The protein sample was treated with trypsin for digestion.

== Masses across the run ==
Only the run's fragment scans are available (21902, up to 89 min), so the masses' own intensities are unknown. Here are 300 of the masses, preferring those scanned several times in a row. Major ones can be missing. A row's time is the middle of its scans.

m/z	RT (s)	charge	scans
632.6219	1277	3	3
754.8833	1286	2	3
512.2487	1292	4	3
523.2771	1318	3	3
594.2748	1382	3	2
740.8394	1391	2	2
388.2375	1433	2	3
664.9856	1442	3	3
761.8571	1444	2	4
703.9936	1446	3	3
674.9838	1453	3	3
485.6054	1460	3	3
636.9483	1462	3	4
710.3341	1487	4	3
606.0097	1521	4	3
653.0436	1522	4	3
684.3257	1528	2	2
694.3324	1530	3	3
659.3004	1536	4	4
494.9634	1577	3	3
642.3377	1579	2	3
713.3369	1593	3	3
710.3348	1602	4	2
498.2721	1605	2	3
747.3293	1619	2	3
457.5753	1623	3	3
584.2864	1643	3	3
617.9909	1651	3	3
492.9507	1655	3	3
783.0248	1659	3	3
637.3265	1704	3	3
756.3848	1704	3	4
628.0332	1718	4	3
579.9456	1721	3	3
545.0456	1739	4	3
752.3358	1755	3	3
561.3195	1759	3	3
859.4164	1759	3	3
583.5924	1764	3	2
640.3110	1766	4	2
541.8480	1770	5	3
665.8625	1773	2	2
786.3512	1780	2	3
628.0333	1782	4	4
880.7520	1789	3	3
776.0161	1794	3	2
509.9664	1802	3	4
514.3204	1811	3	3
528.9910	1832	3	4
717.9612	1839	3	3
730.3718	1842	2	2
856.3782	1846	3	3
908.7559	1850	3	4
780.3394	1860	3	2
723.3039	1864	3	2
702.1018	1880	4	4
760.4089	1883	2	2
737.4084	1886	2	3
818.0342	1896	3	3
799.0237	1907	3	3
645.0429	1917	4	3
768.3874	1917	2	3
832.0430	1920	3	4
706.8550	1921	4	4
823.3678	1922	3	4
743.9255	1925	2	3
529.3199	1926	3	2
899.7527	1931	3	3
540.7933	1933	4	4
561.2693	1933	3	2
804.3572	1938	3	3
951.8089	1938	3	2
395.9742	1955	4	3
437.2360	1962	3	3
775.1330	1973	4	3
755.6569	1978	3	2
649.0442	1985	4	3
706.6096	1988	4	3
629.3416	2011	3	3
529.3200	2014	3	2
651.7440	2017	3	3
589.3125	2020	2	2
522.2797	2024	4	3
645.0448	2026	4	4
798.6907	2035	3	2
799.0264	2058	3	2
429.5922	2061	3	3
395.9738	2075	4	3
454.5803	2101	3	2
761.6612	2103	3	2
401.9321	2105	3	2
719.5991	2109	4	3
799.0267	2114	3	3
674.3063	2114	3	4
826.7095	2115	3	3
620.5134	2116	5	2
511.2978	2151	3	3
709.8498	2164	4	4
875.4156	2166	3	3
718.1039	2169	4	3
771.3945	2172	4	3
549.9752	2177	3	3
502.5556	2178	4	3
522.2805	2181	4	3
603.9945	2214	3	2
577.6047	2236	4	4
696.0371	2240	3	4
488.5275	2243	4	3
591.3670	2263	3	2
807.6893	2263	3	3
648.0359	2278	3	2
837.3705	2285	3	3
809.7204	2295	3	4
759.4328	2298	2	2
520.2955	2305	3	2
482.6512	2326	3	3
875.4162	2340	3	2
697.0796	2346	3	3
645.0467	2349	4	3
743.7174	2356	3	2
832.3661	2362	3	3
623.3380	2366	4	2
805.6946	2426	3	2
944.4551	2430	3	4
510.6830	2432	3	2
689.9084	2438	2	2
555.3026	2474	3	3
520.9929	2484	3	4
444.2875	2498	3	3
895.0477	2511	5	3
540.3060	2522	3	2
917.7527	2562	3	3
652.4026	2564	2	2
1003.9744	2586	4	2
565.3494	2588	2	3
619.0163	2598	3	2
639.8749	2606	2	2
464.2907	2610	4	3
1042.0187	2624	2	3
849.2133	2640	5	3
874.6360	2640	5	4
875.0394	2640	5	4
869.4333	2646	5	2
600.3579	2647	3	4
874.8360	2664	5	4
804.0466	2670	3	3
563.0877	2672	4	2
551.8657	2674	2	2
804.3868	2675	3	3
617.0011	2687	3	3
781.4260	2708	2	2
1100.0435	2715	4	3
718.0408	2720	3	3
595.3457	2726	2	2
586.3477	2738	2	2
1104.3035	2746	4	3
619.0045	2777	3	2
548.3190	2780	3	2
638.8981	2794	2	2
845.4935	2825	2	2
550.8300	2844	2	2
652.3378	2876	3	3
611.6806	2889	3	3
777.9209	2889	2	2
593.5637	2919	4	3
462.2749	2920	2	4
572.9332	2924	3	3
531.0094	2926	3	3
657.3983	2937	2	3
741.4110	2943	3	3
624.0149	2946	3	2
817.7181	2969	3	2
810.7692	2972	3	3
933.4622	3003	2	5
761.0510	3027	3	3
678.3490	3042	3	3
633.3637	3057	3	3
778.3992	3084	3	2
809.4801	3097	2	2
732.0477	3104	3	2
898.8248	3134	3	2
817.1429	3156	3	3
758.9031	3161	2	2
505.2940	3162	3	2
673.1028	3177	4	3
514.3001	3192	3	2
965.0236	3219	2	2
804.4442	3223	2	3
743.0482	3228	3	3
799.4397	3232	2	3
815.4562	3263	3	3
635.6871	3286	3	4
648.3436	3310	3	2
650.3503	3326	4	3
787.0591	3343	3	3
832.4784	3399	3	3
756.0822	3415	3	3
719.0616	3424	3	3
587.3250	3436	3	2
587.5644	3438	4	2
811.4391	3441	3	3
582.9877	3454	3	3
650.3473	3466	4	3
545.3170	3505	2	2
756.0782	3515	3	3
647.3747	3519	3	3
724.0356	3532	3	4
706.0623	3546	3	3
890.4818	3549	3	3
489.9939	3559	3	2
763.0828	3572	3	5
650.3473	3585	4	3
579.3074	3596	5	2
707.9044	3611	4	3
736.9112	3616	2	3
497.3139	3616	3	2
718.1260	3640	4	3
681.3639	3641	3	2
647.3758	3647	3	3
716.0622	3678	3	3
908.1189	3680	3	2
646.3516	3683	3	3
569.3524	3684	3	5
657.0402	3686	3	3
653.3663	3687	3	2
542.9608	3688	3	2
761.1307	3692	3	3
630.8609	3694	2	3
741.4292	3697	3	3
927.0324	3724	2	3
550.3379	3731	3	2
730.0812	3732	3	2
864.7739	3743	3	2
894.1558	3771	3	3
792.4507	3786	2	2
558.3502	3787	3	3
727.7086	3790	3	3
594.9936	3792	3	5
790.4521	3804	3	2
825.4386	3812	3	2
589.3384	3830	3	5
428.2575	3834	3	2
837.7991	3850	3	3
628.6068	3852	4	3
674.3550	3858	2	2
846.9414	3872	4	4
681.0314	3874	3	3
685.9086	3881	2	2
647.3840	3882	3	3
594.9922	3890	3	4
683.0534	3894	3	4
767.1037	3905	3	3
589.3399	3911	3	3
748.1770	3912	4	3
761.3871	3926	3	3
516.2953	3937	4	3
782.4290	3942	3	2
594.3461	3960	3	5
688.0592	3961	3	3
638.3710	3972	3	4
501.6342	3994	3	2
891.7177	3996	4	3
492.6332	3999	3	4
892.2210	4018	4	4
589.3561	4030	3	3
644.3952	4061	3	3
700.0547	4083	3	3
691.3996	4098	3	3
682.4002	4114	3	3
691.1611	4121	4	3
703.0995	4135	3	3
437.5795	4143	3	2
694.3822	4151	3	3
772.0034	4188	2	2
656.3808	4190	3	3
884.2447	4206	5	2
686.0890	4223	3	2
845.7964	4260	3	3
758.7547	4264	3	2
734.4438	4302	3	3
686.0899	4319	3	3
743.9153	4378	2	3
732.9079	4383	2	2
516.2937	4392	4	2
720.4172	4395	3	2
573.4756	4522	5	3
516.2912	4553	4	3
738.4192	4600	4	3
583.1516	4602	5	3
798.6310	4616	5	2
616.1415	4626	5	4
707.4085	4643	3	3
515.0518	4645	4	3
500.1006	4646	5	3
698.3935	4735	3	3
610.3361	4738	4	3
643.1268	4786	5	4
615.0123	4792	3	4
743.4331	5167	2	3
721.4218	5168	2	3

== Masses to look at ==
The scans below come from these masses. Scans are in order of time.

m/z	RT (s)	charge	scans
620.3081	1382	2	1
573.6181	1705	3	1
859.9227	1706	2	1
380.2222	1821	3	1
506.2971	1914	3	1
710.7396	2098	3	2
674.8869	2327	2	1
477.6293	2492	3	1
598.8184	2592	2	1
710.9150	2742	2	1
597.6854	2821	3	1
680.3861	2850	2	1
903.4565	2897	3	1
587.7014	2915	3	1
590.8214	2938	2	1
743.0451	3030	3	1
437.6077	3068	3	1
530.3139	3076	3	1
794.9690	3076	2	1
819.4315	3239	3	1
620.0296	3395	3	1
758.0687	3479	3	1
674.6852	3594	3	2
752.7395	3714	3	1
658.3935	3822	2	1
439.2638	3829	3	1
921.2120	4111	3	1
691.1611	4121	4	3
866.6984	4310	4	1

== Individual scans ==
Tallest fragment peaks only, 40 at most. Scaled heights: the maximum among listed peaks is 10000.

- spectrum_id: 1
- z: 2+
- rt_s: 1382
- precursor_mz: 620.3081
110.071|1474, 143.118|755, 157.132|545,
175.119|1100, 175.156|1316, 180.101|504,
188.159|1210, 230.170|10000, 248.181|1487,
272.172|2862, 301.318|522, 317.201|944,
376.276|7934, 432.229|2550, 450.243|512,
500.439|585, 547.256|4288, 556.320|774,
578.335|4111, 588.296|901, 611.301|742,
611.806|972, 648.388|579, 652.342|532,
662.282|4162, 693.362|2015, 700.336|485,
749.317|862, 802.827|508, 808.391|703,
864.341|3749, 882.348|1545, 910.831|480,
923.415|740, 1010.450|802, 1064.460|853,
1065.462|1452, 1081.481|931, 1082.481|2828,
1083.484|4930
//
Candidate peptides:
1. (+229.16)-SDDDSDK(+229.16)	99%
Ions assigned: {"230.17": "whole tag", "376.28": "y1", "547.26": "b3", "662.28": "b4", "578.34": "y3", "864.34": "b6", "432.23": "b2", "693.36": "y4", "611.81": "p-H2O++ isotope", "317.20": "b1", "749.32": "b5", "611.30": "p-H2O++", "923.42": "y6", "808.39": "y5"}

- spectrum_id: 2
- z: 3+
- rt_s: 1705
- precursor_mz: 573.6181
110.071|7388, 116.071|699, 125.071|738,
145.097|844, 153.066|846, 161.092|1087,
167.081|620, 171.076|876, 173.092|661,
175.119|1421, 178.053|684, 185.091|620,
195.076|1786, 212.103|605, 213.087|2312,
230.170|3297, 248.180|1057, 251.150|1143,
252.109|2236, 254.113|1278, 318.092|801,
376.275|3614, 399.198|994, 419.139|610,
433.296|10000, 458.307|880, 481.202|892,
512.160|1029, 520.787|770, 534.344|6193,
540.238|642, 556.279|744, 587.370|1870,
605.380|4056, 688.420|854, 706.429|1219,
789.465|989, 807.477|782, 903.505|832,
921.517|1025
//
Candidate peptides:
1. (+42.01)-STSDDIHNTTATGK(+229.16)	99%
Ions assigned: {"433.30": "y2", "110.07": "imm(H)", "534.34": "y3", "605.38": "y4", "376.28": "y1", "230.17": "whole tag", "213.09": "b2-H2O", "252.11": "int(HN)", "587.37": "y4-H2O", "706.43": "y5", "251.15": "int(IH)", "921.52": "y7", "789.47": "y6-H2O", "481.20": "int(DDIH)", "688.42": "y5-H2O", "145.10": "int(TA-CO)", "903.51": "y7-H2O", "318.09": "int(SDD)", "807.48": "y6", "520.79": "y8-H2O++", "173.09": "int(TA)", "419.14": "int(TSDD)"}

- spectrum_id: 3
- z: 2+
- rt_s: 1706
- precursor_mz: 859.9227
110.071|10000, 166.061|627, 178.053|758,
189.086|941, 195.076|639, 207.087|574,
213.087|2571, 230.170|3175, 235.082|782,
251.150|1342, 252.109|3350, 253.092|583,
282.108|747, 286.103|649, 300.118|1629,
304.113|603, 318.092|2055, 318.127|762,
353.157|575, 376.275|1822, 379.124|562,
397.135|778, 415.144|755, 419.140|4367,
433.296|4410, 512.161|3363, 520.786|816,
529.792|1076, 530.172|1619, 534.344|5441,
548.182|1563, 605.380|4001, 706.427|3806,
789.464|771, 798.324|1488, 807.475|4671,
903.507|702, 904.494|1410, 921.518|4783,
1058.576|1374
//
Same neutral mass as scan 2, in a different charge state and at about the same time. Recurring here: scan 2's y1, y2, y3, y4, y5, y6 and y7.
Candidate peptides:
1. (+42.01)-STSDDIHNTTATGK(+229.16)	99%
Ions assigned: {"110.07": "imm(H)", "534.34": "y3", "921.52": "y7", "807.48": "y6", "433.30": "y2", "419.14": "int(TSDD)", "605.38": "y4", "706.43": "y5", "252.11": "int(HN)", "230.17": "whole tag", "213.09": "b2-H2O", "318.09": "int(SDD)", "376.28": "y1", "300.12": "b3-H2O", "530.17": "b5-H2O", "548.18": "b5", "798.32": "b7", "904.49": "y7-NH3", "1058.58": "y8", "251.15": "int(IH)", "529.79": "y8++", "189.09": "int(TS)", "520.79": "y8-H2O++", "789.46": "y6-H2O", "318.13": "b3", "415.14": "b4-H2O", "903.51": "y7-H2O", "286.10": "int(TSD-H2O)", "304.11": "int(TSD)", "353.16": "int(HNT)"}

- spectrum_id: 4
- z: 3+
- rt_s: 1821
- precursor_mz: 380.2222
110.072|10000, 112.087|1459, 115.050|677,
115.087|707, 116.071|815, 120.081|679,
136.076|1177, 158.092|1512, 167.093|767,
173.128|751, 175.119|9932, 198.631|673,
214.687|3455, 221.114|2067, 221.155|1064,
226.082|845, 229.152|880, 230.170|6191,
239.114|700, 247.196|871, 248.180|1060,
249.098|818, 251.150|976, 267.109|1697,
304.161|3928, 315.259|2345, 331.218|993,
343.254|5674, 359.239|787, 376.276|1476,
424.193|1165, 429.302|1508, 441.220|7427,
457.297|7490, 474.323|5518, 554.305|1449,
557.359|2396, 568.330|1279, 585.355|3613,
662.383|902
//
Candidate peptides:
1. (+229.16)-LNQLHER	99%
Ions assigned: {"110.07": "imm(H)", "175.12": "y1", "457.30": "b2", "441.22": "y3", "230.17": "whole tag", "343.25": "b1", "304.16": "y2", "585.36": "b3", "557.36": "a3", "315.26": "a1", "221.11": "y3++", "267.11": "int(HE)", "158.09": "y1-NH3", "429.30": "a2", "112.09": "imm(R-NH3)", "554.31": "y4", "568.33": "b3-NH3", "424.19": "y3-NH3", "251.15": "int(LH)", "249.10": "int(HE-H2O)", "239.11": "int(HE-CO)"}

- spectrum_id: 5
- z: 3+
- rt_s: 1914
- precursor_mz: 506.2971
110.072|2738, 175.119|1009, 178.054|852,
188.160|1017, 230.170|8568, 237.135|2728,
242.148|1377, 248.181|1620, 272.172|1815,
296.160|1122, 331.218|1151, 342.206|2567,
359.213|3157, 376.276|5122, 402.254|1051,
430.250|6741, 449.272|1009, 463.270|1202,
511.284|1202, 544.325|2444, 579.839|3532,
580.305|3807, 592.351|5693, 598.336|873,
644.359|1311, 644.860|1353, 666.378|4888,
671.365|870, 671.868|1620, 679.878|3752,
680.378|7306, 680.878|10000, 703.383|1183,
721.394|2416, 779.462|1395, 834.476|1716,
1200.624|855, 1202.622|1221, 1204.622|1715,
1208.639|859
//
Candidate peptides:
1. (+229.16)-EAPRLESEK(+229.16)	99%
Ions assigned: {"230.17": "whole tag", "430.25": "b2", "592.35": "y3", "376.28": "y1", "666.38": "b4-NH3", "579.84": "y8++", "359.21": "b1", "342.21": "b4++", "544.33": "y7++", "721.39": "y4", "834.48": "y5", "779.46": "b5-NH3", "463.27": "b6++", "703.38": "y4-H2O", "331.22": "a1", "402.25": "a2"}

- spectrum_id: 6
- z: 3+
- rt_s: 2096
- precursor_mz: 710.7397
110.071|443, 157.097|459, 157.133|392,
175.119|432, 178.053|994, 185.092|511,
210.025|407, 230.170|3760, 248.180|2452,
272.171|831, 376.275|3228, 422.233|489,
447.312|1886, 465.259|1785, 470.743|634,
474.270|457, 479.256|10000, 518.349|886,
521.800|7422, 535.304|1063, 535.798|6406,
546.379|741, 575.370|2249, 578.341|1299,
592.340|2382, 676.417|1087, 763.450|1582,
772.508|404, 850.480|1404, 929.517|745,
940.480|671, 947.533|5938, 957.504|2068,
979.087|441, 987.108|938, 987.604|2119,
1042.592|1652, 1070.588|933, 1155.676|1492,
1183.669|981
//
Candidate peptides:
1. (+229.16)-GGRGASQNIIPSSTGAAK(+229.16)	99%
Ions assigned: {"479.26": "b8++", "535.80": "b9++", "947.53": "y8", "230.17": "whole tag", "376.28": "y1", "592.34": "b10++", "575.37": "y4", "957.50": "b8", "447.31": "y2", "1042.59": "a9", "763.45": "y6", "1155.68": "a10", "850.48": "y7", "676.42": "y5", "1183.67": "b10", "1070.59": "b9", "518.35": "y3", "929.52": "y8-H2O", "940.48": "b8-NH3", "470.74": "b8-NH3++", "185.09": "int(PS)", "422.23": "b7++", "157.10": "int(PS-CO)", "474.27": "y8++"}

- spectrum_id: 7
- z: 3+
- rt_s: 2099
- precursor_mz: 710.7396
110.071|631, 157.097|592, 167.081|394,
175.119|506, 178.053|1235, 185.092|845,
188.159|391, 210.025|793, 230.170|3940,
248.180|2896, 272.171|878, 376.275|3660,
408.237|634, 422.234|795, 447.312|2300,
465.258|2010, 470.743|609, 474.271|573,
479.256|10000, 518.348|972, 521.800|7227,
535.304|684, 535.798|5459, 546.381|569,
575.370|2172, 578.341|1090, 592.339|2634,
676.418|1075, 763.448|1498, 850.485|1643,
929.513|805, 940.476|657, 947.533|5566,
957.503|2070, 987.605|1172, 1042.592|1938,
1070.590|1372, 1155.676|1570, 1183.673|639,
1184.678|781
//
Same precursor as scan 6 and at about the same time. Recurring here: scan 6's y2, y3, y4, y5, y6, y7, y8 and y8++.
Candidate peptides:
1. (+229.16)-GGRGASQNIIPSSTGAAK(+229.16)	99%
Ions assigned: {"479.26": "b8++", "947.53": "y8", "535.80": "b9++", "230.17": "whole tag", "376.28": "y1", "592.34": "b10++", "447.31": "y2", "575.37": "y4", "957.50": "b8", "1042.59": "a9", "850.49": "y7", "1155.68": "a10", "763.45": "y6", "1070.59": "b9", "676.42": "y5", "518.35": "y3", "185.09": "int(PS)", "929.51": "a8", "422.23": "b7++", "1184.68": "b10 isotope", "940.48": "b8-NH3", "1183.67": "b10", "470.74": "b8-NH3++", "157.10": "int(PS-CO)", "474.27": "y8++", "167.08": "int(PS-H2O)"}

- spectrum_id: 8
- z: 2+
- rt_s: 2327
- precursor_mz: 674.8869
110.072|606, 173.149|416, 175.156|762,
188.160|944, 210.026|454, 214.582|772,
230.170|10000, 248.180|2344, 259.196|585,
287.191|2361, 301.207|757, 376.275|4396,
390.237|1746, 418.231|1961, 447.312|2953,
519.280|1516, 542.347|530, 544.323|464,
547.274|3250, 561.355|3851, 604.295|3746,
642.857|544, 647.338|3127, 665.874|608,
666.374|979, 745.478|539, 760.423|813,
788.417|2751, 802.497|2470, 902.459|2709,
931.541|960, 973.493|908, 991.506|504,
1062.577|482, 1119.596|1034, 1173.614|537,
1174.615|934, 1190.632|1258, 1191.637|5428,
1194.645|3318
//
Candidate peptides:
1. (+229.16)-GMEGAINAK(+229.16)	99%
Ions assigned: {"230.17": "whole tag", "376.28": "y1", "561.36": "y3", "604.30": "b4", "547.27": "b3", "447.31": "y2", "788.42": "b6", "902.46": "b7", "802.50": "y6", "287.19": "b1", "418.23": "b2", "390.24": "a2", "519.28": "a3", "666.37": "p-NH3++", "931.54": "y7", "973.49": "b8", "760.42": "a6", "259.20": "a1", "745.48": "y5", "1062.58": "y8", "544.32": "y3-NH3"}

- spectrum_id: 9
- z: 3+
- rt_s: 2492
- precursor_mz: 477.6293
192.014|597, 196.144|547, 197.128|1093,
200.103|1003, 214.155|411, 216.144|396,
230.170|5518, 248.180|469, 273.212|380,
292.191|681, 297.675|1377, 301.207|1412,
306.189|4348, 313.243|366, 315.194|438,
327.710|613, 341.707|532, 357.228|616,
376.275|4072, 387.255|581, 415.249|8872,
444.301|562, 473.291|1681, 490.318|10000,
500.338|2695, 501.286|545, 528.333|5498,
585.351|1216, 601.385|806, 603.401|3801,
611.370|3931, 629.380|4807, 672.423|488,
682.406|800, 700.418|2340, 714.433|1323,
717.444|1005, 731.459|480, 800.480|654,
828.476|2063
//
Candidate peptides:
1. (+229.16)-ANLTAQINK(+229.16)	99%
Ions assigned: {"490.32": "y2", "415.25": "b2", "230.17": "whole tag", "528.33": "b3", "629.38": "b4", "376.28": "y1", "611.37": "b4-H2O", "603.40": "y3", "500.34": "a3", "700.42": "b5", "828.48": "b6", "473.29": "y2-NH3", "301.21": "b1", "714.43": "y4-NH3", "200.10": "int(AQ)", "601.39": "a4", "682.41": "b5-H2O", "800.48": "a6", "387.26": "a2", "672.42": "a5", "731.46": "y4", "273.21": "a1"}

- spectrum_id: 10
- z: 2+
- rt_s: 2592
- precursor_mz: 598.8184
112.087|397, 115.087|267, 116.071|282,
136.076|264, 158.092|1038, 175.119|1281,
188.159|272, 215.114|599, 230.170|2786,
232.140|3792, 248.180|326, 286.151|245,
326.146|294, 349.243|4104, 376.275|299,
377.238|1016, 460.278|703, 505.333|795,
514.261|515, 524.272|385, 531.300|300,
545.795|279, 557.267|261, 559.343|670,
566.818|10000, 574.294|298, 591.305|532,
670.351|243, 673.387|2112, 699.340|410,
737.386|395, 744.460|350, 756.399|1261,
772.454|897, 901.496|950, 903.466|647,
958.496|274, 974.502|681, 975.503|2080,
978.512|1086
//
Candidate peptides:
1. (+229.16)-FM(+15.99)VNVEGR	99%
Ions assigned: {"566.82": "p-CH4SO++", "349.24": "a1", "232.14": "y2", "230.17": "whole tag", "673.39": "b4-CH4SO", "175.12": "y1", "756.40": "y7-CH4SO", "158.09": "y1-NH3", "377.24": "b1", "901.50": "b6-CH4SO", "772.45": "b5-CH4SO", "460.28": "b2-CH4SO", "559.34": "b3-CH4SO", "215.11": "y2-NH3", "112.09": "imm(R-NH3)", "737.39": "b4", "524.27": "b2", "574.29": "y5", "557.27": "y5-NH3"}

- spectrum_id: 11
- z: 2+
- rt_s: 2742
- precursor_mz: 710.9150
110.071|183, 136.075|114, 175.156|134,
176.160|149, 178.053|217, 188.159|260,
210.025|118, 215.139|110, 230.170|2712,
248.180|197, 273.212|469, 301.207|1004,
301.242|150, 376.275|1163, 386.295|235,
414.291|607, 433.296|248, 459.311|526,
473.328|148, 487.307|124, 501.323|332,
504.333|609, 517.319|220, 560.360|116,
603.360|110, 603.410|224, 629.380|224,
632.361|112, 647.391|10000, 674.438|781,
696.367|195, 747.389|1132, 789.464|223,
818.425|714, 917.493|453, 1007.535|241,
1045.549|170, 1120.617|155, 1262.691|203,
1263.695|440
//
Candidate peptides:
1. (+229.16)-ALSMDAVQK(+229.16)	99%
Ions assigned: {"230.17": "whole tag", "376.28": "y1", "747.39": "b5", "301.21": "b1", "674.44": "y4", "818.43": "b6", "504.33": "y2", "414.29": "b2", "273.21": "a1", "917.49": "b7", "501.32": "b3", "1007.54": "y7", "386.30": "a2", "789.46": "y5", "1045.55": "b8", "1120.62": "y8", "473.33": "a3", "487.31": "y2-NH3", "632.36": "b4"}

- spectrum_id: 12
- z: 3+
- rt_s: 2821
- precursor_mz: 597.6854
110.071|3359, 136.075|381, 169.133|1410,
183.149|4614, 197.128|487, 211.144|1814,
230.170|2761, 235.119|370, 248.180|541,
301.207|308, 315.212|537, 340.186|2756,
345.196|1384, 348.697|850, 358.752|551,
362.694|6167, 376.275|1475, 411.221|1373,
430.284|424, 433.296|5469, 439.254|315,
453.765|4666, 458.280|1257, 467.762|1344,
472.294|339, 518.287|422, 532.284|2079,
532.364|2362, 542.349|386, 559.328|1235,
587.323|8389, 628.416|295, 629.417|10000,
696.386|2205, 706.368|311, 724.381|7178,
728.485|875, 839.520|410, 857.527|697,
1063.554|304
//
Candidate peptides:
1. (+229.16)-DLEHPIEVPVGK(+229.16)	99%
Ions assigned: {"629.42": "y4", "587.32": "b3", "724.38": "b4", "362.69": "b4++", "433.30": "y2", "183.15": "int(PI-CO)", "110.07": "imm(H)", "230.17": "whole tag", "340.19": "int(PIE)", "532.36": "y3", "696.39": "a4", "532.28": "b7++", "211.14": "int(PI)", "376.28": "y1", "169.13": "int(VP-CO)", "345.20": "b1", "411.22": "b5++", "467.76": "b6++", "458.28": "b2", "559.33": "a3", "728.49": "y5", "857.53": "y6", "315.21": "y4++", "197.13": "int(VP)", "430.28": "a2", "839.52": "y6-H2O", "235.12": "int(HP)", "439.25": "int(PIEV)", "706.37": "b4-H2O", "1063.55": "b7"}

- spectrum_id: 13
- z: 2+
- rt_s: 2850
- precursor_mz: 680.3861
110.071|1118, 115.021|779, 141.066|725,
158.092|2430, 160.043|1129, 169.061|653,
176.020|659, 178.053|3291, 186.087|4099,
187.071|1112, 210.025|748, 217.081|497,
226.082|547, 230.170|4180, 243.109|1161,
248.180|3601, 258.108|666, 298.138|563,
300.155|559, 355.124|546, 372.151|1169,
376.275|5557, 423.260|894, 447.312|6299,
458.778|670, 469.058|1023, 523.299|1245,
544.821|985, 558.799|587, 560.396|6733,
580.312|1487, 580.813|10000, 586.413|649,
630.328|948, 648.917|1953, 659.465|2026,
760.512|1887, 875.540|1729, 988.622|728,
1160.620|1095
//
Candidate peptides:
1. NAGELDTVLAK(+229.16)	99%
Ions assigned: {"560.40": "y3", "447.31": "y2", "376.28": "y1", "230.17": "whole tag", "186.09": "b2", "158.09": "a2", "659.47": "y4", "760.51": "y5", "875.54": "y6", "372.15": "b4", "243.11": "b3", "187.07": "int(GE)", "988.62": "y7", "258.11": "int(AGE)", "169.06": "b2-NH3", "300.16": "int(GEL)", "226.08": "b3-NH3", "355.12": "b4-NH3", "217.08": "int(DT)"}

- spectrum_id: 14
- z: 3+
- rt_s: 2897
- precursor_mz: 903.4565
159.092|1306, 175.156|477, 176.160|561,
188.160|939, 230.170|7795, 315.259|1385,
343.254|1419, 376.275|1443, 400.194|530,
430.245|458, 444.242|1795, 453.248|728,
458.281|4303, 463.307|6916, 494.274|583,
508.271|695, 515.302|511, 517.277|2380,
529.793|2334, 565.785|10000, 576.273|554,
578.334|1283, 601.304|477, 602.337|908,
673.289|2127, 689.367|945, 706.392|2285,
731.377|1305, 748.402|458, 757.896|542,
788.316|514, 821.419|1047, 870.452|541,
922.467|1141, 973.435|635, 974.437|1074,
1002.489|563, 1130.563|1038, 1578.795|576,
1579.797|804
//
Candidate peptides: unknown

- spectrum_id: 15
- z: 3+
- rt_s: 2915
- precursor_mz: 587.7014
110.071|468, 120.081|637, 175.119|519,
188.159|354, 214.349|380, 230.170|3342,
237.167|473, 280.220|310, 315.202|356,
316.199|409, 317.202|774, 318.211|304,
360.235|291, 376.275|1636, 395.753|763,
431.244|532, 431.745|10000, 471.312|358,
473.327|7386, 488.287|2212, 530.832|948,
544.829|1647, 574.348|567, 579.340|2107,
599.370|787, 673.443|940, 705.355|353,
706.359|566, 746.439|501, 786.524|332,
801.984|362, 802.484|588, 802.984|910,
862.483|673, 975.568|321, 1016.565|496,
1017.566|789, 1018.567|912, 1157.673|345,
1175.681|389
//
Candidate peptides:
1. (+229.16)-K(+229.16)C(+57.02)DLISIPK(+229.16)	99%
Ions assigned: {"431.75": "b3++", "473.33": "y2", "230.17": "whole tag", "488.29": "b4++", "579.34": "b6-H2O++", "544.83": "b5++", "376.28": "y1", "673.44": "y4", "862.48": "b3", "237.17": "y2++", "1175.68": "b6", "1157.67": "b6-H2O", "786.52": "y5", "975.57": "b4"}

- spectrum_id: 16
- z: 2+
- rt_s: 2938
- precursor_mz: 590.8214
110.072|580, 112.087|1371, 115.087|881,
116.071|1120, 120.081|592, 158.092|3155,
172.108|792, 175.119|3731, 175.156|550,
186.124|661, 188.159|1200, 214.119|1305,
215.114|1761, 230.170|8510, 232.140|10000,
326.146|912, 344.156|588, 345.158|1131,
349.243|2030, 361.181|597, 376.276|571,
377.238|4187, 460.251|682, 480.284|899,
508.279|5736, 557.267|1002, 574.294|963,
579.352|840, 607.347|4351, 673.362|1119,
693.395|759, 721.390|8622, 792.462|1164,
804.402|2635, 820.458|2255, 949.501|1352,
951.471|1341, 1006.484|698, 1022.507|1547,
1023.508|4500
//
Relative to scan 10, the neutral mass is about 15.99 Da lighter. Shared peaks include that scan's b1, y1, y2 and y5. Moved by the same mass: scan 10's b2 to 508.28, b4 to 721.39.
Candidate peptides:
1. (+229.16)-FMVNVEGR	99%
Ions assigned: {"232.14": "y2", "721.39": "b4", "230.17": "whole tag", "508.28": "b2", "607.35": "b3", "377.24": "b1", "175.12": "y1", "158.09": "y1-NH3", "804.40": "y7", "820.46": "b5", "349.24": "a1", "215.11": "y2-NH3", "112.09": "imm(R-NH3)", "949.50": "b6", "214.12": "int(VN)", "792.46": "a5", "345.16": "int(MVN)", "673.36": "y6", "557.27": "y5-NH3", "574.29": "y5", "480.28": "a2", "579.35": "a3", "693.40": "a4", "460.25": "y4", "186.12": "int(VN-CO)", "361.18": "y3", "120.08": "imm(F)", "344.16": "y3-NH3"}

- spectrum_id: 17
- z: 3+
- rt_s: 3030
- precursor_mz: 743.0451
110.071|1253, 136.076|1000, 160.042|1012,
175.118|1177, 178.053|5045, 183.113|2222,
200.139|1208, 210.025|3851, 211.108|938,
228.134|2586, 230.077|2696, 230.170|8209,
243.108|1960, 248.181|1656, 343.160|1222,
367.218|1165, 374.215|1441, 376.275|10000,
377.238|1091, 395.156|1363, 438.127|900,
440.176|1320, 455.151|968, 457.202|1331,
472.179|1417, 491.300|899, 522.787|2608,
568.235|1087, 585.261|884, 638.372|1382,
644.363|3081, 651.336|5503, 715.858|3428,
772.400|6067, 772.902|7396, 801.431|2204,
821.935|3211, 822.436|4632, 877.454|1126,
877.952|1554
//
Candidate peptides:
1. INDNQVIEGAESRYFDK(+229.16)	99%
Ions assigned: {"376.28": "y1", "230.17": "whole tag", "772.90": "y11++ isotope", "772.40": "y11++", "651.34": "y9++", "822.44": "y12++ isotope", "715.86": "y10++", "821.94": "y12++", "230.08": "int(ND)", "522.79": "y6++", "228.13": "b2", "801.43": "y4", "243.11": "int(NQ)", "877.95": "y13-NH3++ isotope", "472.18": "int(NDNQ)", "638.37": "y3", "457.20": "b4", "440.18": "b4-NH3", "343.16": "b3", "200.14": "a2", "877.45": "y13-NH3++", "568.24": "b5-NH3", "136.08": "imm(Y)", "211.11": "b2-NH3", "491.30": "y2", "585.26": "b5"}

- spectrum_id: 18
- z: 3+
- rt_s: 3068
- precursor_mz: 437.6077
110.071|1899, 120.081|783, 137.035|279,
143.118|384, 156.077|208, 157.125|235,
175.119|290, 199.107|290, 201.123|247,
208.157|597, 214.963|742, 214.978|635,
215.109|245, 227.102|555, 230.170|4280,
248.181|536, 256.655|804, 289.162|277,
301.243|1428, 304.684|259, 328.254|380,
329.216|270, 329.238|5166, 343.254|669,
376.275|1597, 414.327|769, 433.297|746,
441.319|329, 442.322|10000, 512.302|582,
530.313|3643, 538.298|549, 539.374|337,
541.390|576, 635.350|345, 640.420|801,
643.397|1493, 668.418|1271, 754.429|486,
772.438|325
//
Candidate peptides:
1. (+229.16)-VLPELN(-17.03)GK(+229.16)	75%
2. other	25%
Ions assigned: {"442.32": "b2", "329.24": "b1", "230.17": "whole tag", "530.31": "y3", "376.28": "y1", "643.40": "y4", "301.24": "a1", "668.42": "b4", "640.42": "a4", "414.33": "a2", "433.30": "y2", "512.30": "y3-H2O", "227.10": "int(PE)", "754.43": "y5-H2O", "539.37": "b3", "772.44": "y5", "199.11": "int(PE-CO)"}

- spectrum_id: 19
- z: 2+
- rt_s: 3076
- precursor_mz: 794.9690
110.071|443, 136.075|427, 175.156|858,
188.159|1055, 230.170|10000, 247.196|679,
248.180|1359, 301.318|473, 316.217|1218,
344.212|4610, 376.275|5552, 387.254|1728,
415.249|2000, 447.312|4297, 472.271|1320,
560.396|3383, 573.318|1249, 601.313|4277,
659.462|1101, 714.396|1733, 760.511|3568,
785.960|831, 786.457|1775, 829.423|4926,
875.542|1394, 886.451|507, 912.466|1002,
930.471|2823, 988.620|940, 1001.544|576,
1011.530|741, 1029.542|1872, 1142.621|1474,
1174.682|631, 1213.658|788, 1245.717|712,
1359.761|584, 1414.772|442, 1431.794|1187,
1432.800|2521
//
Compared with scan 13, the neutral mass is about 229.17 Da heavier. Shared peaks include scan 13's y1, y2, y3, y4, y5, y6 and y7. Shifted by that mass: scan 13's b2 to 415.25, b3 to 472.27, b4 to 601.31.
Candidate peptides:
1. (+229.16)-NAGELDTVLAK(+229.16)	99%
Ions assigned: {"230.17": "whole tag", "376.28": "y1", "829.42": "b6", "344.21": "b1", "447.31": "y2", "601.31": "b4", "760.51": "y5", "560.40": "y3", "930.47": "b7", "415.25": "b2", "1029.54": "b8", "786.46": "p-NH3++", "714.40": "b5", "387.25": "a2", "1142.62": "b9", "875.54": "y6", "472.27": "b3", "573.32": "a4", "316.22": "a1", "659.46": "y4", "912.47": "b7-H2O", "988.62": "y7", "785.96": "p-H2O++", "1213.66": "b10", "1011.53": "b8-H2O", "1245.72": "y10", "1174.68": "y9", "1001.54": "a8"}

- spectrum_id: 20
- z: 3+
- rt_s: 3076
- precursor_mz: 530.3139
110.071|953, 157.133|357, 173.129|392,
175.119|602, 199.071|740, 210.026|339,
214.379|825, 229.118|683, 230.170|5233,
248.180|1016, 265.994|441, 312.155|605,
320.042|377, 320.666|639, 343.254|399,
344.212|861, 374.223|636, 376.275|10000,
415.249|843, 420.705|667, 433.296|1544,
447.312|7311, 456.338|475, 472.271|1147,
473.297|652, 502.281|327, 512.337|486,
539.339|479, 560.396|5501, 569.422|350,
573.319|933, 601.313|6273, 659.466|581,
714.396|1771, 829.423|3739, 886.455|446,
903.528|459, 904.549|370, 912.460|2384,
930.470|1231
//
The same neutral mass as scan 19, at another charge and at about the same time. Recurring here: scan 19's b4, b5, b6, b7, y1, y2, y3 and y4.
Candidate peptides:
1. (+229.16)-NAGELDTVLAK(+229.16)	99%
Ions assigned: {"376.28": "y1", "447.31": "y2", "601.31": "b4", "560.40": "y3", "230.17": "whole tag", "829.42": "b6", "912.46": "b7-H2O", "714.40": "b5", "930.47": "b7", "472.27": "b3", "573.32": "a4", "344.21": "b1", "415.25": "b2", "229.12": "int(LD)", "659.47": "y4"}

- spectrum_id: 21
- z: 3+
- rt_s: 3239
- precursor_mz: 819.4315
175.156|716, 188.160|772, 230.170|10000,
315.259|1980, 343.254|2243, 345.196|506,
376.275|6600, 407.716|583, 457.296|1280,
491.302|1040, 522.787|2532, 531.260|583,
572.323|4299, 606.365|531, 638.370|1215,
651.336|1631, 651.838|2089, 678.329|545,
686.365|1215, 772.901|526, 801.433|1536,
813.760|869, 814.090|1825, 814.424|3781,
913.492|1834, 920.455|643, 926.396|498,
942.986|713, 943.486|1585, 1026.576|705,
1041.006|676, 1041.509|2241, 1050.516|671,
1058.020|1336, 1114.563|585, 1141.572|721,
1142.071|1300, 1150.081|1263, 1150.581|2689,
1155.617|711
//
Relative to scan 17, this peptide measures about 229.16 Da heavier. The peaks in common include that scan's y1, y2, y3, y4, y6++ and y9++. Shifted by that mass: that scan's b2 to 457.30, b3 to 572.32, b4 to 686.37, b5 to 814.42.
Candidate peptides:
1. (+229.16)-INDNQVIEGAESRYFDK(+229.16)	99%
Ions assigned: {"230.17": "whole tag", "376.28": "y1", "572.32": "b3", "814.42": "b5", "522.79": "y6++", "343.25": "b1", "651.84": "y9++ isotope", "315.26": "a1", "913.49": "b6", "814.09": "p-NH3+++ isotope", "651.34": "y9++", "943.49": "y14++ isotope", "801.43": "y4", "457.30": "b2", "638.37": "y3", "686.37": "b4", "491.30": "y2", "813.76": "p-NH3+++", "942.99": "y14++", "1155.62": "b8", "1026.58": "b7", "1041.01": "b16++"}

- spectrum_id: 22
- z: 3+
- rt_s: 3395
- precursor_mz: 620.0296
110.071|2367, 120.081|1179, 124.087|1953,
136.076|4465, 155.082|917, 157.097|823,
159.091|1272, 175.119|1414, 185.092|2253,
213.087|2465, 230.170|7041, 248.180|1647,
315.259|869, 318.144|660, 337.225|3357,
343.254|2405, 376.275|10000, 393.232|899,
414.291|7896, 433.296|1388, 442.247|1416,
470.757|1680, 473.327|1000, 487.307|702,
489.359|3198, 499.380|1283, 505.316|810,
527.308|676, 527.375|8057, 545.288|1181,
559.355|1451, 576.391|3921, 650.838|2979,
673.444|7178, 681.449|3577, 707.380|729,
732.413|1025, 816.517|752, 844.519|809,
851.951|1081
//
Candidate peptides:
1. (+229.16)-IAIPGYEPDPSIK(+229.16)	99%
Ions assigned: {"376.28": "y1", "527.38": "b3", "414.29": "b2", "673.44": "y4", "230.17": "whole tag", "136.08": "imm(Y)", "576.39": "y3", "681.45": "b5", "337.23": "y4++", "489.36": "y2", "213.09": "int(PD)", "343.25": "b1", "185.09": "int(PS)", "499.38": "a3", "155.08": "int(PG)", "315.26": "a1", "157.10": "int(PS-CO)", "844.52": "b6", "816.52": "a6", "318.14": "int(PGY)"}

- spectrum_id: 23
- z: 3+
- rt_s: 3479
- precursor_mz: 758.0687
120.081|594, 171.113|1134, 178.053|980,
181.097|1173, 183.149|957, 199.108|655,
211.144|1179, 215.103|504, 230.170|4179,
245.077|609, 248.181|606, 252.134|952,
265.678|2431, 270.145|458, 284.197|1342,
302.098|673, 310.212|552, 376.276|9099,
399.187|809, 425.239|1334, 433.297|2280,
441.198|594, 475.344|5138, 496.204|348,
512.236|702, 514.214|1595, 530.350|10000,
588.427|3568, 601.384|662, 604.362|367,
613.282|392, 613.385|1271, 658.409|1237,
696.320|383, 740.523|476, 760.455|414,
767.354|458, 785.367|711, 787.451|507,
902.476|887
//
Candidate peptides:
1. (+229.16)-VINGFM(+15.99)IQGGGFEPGM(+15.99)K(+229.16)	60%
2. other	40%
Ions assigned: {"376.28": "y1", "230.17": "whole tag", "613.39": "b4", "120.08": "imm(F)", "760.46": "b5"}

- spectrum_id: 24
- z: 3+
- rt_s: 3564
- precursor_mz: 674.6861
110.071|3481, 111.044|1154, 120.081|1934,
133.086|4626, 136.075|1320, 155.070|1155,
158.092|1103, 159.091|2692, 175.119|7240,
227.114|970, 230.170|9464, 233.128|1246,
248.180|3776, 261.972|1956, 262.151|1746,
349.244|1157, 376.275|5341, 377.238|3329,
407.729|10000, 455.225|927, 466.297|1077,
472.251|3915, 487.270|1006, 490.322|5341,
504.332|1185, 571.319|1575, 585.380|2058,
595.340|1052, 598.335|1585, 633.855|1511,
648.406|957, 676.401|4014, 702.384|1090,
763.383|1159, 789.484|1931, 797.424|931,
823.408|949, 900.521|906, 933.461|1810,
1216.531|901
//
Candidate peptides:
1. (+229.16)-FLWIGC(+57.02)SDSRVPAER	99%
Ions assigned: {"407.73": "y7++", "230.17": "whole tag", "175.12": "y1", "490.32": "b2", "676.40": "b3", "472.25": "y4", "377.24": "b1", "159.09": "imm(W)", "120.08": "imm(F)", "789.48": "b4", "571.32": "y5", "349.24": "a1", "158.09": "y1-NH3", "648.41": "a3", "823.41": "y14++", "797.42": "y7-NH3", "455.23": "y4-NH3", "1216.53": "y11-NH3"}

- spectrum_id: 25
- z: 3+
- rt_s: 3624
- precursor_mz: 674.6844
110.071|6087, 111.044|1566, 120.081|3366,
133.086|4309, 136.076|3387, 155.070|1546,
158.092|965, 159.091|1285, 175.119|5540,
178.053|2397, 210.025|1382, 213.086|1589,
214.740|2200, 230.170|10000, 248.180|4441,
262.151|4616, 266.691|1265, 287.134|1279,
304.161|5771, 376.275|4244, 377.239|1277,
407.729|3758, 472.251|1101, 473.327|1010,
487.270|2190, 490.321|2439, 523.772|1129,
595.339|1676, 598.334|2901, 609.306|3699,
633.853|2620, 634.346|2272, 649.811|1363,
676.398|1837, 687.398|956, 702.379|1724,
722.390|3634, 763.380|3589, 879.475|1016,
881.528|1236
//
The same precursor as scan 24. Recurring here: scan 24's b1, b2, b3, y1, y4 and y7++.
Candidate peptides:
1. (+229.16)-FLWIGC(+57.02)SDSRVPAER	99%
Ions assigned: {"230.17": "whole tag", "304.16": "y2", "175.12": "y1", "407.73": "y7++", "120.08": "imm(F)", "490.32": "b2", "676.40": "b3", "159.09": "imm(W)", "287.13": "y2-NH3", "377.24": "b1", "472.25": "y4", "158.09": "y1-NH3"}

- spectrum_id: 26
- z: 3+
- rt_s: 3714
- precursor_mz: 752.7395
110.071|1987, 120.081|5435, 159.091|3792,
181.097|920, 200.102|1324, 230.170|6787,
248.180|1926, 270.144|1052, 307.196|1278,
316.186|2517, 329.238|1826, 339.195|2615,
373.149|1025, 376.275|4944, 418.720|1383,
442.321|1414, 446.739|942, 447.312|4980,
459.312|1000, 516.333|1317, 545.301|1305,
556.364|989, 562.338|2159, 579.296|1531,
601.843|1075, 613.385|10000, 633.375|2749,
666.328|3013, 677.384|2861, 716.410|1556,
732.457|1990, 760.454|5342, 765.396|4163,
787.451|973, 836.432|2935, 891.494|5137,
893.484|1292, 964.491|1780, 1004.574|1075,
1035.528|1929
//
Candidate peptides:
1. (+229.16)-VINGFMIQGGGFEPGM(+15.99)K(+229.16)	90%
Ions assigned: {"613.39": "b4", "230.17": "whole tag", "120.08": "imm(F)", "760.45": "b5", "891.49": "b6", "376.28": "y1", "677.38": "y4", "339.20": "y4++", "732.46": "a5", "329.24": "b1", "442.32": "b2", "516.33": "y3-CH4SO", "307.20": "y4-CH4SO++", "1004.57": "b7", "459.31": "y2-CH4SO", "556.36": "b3"}

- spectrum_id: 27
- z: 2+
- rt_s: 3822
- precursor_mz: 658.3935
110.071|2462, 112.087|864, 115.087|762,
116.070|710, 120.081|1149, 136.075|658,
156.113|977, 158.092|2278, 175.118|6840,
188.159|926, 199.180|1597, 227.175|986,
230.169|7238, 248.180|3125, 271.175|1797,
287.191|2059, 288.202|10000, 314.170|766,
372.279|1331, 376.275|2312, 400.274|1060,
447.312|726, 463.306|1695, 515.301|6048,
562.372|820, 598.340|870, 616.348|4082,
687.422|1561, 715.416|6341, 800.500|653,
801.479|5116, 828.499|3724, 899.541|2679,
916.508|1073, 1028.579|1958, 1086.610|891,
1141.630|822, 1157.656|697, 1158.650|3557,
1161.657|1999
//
Candidate peptides:
1. (+229.16)-GIDTVLAELR	99%
Ions assigned: {"288.20": "y2", "230.17": "whole tag", "175.12": "y1", "715.42": "b5", "515.30": "b3", "801.48": "y7", "616.35": "b4", "828.50": "b6", "899.54": "b7", "158.09": "y1-NH3", "287.19": "b1", "1028.58": "b8", "271.18": "y2-NH3", "687.42": "a5", "372.28": "a2", "916.51": "y8", "400.27": "b2", "598.34": "b4-H2O", "112.09": "imm(R-NH3)", "314.17": "int(LAE)", "800.50": "a6"}

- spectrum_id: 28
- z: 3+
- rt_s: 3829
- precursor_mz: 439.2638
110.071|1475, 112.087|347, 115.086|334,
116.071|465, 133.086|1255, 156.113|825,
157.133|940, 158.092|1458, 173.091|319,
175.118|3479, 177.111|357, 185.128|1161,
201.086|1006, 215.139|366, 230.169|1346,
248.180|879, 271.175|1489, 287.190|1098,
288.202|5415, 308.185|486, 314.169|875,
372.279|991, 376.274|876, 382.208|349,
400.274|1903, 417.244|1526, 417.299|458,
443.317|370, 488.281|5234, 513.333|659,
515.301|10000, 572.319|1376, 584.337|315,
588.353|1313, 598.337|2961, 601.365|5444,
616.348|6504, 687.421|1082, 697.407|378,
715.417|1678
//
Same neutral mass as scan 27, in a different charge state and at about the same time. Shared peaks include that scan's b1, b2, b3, b4, b5, y1 and y2.
Candidate peptides:
1. (+229.16)-GIDTVLAELR	99%
Ions assigned: {"515.30": "b3", "616.35": "b4", "601.37": "y5", "288.20": "y2", "488.28": "y4", "175.12": "y1", "598.34": "b4-H2O", "400.27": "b2", "715.42": "b5", "417.24": "y3", "271.18": "y2-NH3", "158.09": "y1-NH3", "230.17": "whole tag", "588.35": "a4", "185.13": "int(LA)", "287.19": "b1", "687.42": "a5", "201.09": "int(AE)", "372.28": "a2", "157.13": "int(LA-CO)", "314.17": "int(LAE)", "697.41": "b5-H2O", "112.09": "imm(R-NH3)", "173.09": "int(AE-CO)", "584.34": "y5-NH3"}

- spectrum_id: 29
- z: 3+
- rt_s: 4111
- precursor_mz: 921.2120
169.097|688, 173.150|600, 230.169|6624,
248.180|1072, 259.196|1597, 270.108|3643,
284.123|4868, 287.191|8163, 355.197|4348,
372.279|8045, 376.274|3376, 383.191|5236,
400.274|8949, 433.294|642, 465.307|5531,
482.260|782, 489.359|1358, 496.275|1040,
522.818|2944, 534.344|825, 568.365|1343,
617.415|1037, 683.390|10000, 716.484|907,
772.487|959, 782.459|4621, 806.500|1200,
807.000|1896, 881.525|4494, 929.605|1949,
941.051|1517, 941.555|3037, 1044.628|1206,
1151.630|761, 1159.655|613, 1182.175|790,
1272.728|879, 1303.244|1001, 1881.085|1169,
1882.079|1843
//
Candidate peptides:
1. (+229.16)-GLPADVVPGDILLLDDGRVQLK(+229.16)	99%
Ions assigned: {"683.39": "b5", "400.27": "b2", "287.19": "b1", "372.28": "a2", "230.17": "whole tag", "465.31": "y6++", "383.19": "int(PADV)", "284.12": "int(PAD)", "782.46": "b6", "881.53": "b7", "270.11": "int(PGD)", "376.27": "y1", "941.56": "y15++ isotope", "522.82": "y7++", "929.61": "y6", "807.00": "y12++ isotope", "1882.08": "y15 isotope", "259.20": "a1", "941.05": "y15++", "489.36": "y2", "568.37": "b4", "1044.63": "y7", "806.50": "y12++", "1881.09": "y15", "496.28": "int(PGDIL)", "617.42": "y3", "716.48": "y4", "482.26": "int(PADVV)", "169.10": "int(PA)", "1159.66": "y8"}

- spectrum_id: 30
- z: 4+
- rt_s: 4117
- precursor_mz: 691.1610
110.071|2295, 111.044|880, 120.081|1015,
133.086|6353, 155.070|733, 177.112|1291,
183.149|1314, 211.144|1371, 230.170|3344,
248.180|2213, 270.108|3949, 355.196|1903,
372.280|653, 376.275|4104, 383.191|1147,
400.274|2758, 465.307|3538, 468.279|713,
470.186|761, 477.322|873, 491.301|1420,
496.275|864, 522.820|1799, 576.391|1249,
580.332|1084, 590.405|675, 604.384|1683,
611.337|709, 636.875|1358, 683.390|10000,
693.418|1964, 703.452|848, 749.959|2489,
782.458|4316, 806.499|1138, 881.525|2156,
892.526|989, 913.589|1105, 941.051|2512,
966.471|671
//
The same neutral mass as scan 29, at another charge and at about the same time. Recurring here: scan 29's b5, b6, b7, y1, y6++, y7++, y12++ and y15++.
Candidate peptides:
1. (+229.16)-GLPADVVPGDILLLDDGRVQLK(+229.16)	99%
Ions assigned: {"683.39": "b5", "782.46": "b6", "376.28": "y1", "270.11": "int(PGD)", "465.31": "y6++", "230.17": "whole tag", "400.27": "b2", "941.05": "y15++", "749.96": "y11++", "881.53": "b7", "693.42": "y10++", "522.82": "y7++", "211.14": "int(LP)", "636.88": "y9++", "183.15": "int(LP-CO)", "383.19": "int(PADV)", "806.50": "y12++", "580.33": "y8++", "892.53": "y14++", "496.28": "int(PGDIL)", "372.28": "a2"}

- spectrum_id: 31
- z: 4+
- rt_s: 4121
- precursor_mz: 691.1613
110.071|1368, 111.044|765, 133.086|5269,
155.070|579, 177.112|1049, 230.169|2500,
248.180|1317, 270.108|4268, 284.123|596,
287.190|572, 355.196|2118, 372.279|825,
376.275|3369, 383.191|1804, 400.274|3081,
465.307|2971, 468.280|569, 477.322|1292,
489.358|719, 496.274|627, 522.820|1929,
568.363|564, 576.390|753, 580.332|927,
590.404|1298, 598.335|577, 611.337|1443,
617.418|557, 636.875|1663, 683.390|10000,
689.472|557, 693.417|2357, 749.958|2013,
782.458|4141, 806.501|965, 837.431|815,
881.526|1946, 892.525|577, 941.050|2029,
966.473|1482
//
The same precursor as scan 30 and at about the same time. Recurring here: scan 30's y7++, y8++, y9++, y10++, y11++, y12++, y14++ and y15++.
Candidate peptides:
1. (+229.16)-GLPADVVPGDILLLDDGRVQLK(+229.16)	99%
Ions assigned: {"683.39": "b5", "270.11": "int(PGD)", "782.46": "b6", "376.28": "y1", "400.27": "b2", "465.31": "y6++", "230.17": "whole tag", "693.42": "y10++", "941.05": "y15++", "749.96": "y11++", "881.53": "b7", "522.82": "y7++", "383.19": "int(PADV)", "636.88": "y9++", "806.50": "y12++", "580.33": "y8++", "372.28": "a2", "489.36": "y2", "496.27": "int(PGDIL)", "284.12": "int(PAD)", "892.53": "y14++", "287.19": "b1", "568.36": "b4", "617.42": "y3"}
Likely interfering peptide: (+229.16)-AFYPEEISSMVLTK(+229.16) (3+), giving y2 477.32, y3 590.40, b3 611.34, y4 689.47, b5 837.43, b6 966.47

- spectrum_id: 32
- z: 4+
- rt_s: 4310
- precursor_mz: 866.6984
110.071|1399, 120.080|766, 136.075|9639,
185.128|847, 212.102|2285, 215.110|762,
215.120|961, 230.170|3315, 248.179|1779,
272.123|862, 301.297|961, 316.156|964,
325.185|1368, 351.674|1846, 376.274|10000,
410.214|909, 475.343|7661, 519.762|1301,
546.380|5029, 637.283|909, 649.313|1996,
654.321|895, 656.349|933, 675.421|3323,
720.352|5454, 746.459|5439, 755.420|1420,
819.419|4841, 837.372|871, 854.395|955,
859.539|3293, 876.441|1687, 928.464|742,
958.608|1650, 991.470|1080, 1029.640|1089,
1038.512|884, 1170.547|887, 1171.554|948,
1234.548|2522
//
Candidate peptides:
1. (+229.16)-GM(+15.99)NTAVGDEGGYAPNLGSNAEALAVIAEAVK(+229.16)	90%
Ions assigned: {"376.27": "y1", "136.08": "imm(Y)", "475.34": "y2", "720.35": "b5", "746.46": "y5", "546.38": "y3", "819.42": "b6", "675.42": "y4", "230.17": "whole tag", "859.54": "y6", "1234.55": "b11", "212.10": "int(PN)", "649.31": "b4", "876.44": "b7", "958.61": "y7", "755.42": "b6-CH4SO", "325.19": "int(PNL)", "1029.64": "y8", "991.47": "b8", "1171.55": "b11-CH4SO isotope", "656.35": "b5-CH4SO", "1170.55": "b11-CH4SO", "272.12": "int(VGD)", "185.13": "int(AL)"}

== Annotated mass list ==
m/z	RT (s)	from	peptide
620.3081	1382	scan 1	(+229.16)-SDDDSDK(+229.16)
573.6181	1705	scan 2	(+42.01)-STSDDIHNTTATGK(+229.16)
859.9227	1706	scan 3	(+42.01)-STSDDIHNTTATGK(+229.16)
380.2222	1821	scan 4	(+229.16)-LNQLHER
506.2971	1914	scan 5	(+229.16)-EAPRLESEK(+229.16)
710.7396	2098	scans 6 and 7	(+229.16)-GGRGASQNIIPSSTGAAK(+229.16)
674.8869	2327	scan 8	(+229.16)-GMEGAINAK(+229.16)
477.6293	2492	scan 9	(+229.16)-ANLTAQINK(+229.16)
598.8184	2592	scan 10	(+229.16)-FM(+15.99)VNVEGR
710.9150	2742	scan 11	(+229.16)-ALSMDAVQK(+229.16)
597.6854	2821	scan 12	(+229.16)-DLEHPIEVPVGK(+229.16)
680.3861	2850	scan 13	NAGELDTVLAK(+229.16)
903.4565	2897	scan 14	unknown
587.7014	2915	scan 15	(+229.16)-K(+229.16)C(+57.02)DLISIPK(+229.16)
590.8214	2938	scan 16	(+229.16)-FMVNVEGR
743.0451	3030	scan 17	INDNQVIEGAESRYFDK(+229.16)
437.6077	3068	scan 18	(+229.16)-VLPELN(-17.03)GK(+229.16) (uncertain)
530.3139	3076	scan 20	(+229.16)-NAGELDTVLAK(+229.16)
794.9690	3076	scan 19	(+229.16)-NAGELDTVLAK(+229.16)
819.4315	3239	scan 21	(+229.16)-INDNQVIEGAESRYFDK(+229.16)
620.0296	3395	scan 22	(+229.16)-IAIPGYEPDPSIK(+229.16)
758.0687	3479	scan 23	(+229.16)-VINGFM(+15.99)IQGGGFEPGM(+15.99)K(+229.16) (uncertain)
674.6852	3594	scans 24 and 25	(+229.16)-FLWIGC(+57.02)SDSRVPAER
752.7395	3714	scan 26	(+229.16)-VINGFMIQGGGFEPGM(+15.99)K(+229.16)
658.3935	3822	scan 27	(+229.16)-GIDTVLAELR
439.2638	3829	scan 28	(+229.16)-GIDTVLAELR
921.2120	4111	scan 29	(+229.16)-GLPADVVPGDILLLDDGRVQLK(+229.16)
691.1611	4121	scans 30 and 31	(+229.16)-GLPADVVPGDILLLDDGRVQLK(+229.16)
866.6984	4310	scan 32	(+229.16)-GM(+15.99)NTAVGDEGGYAPNLGSNAEALAVIAEAVK(+229.16)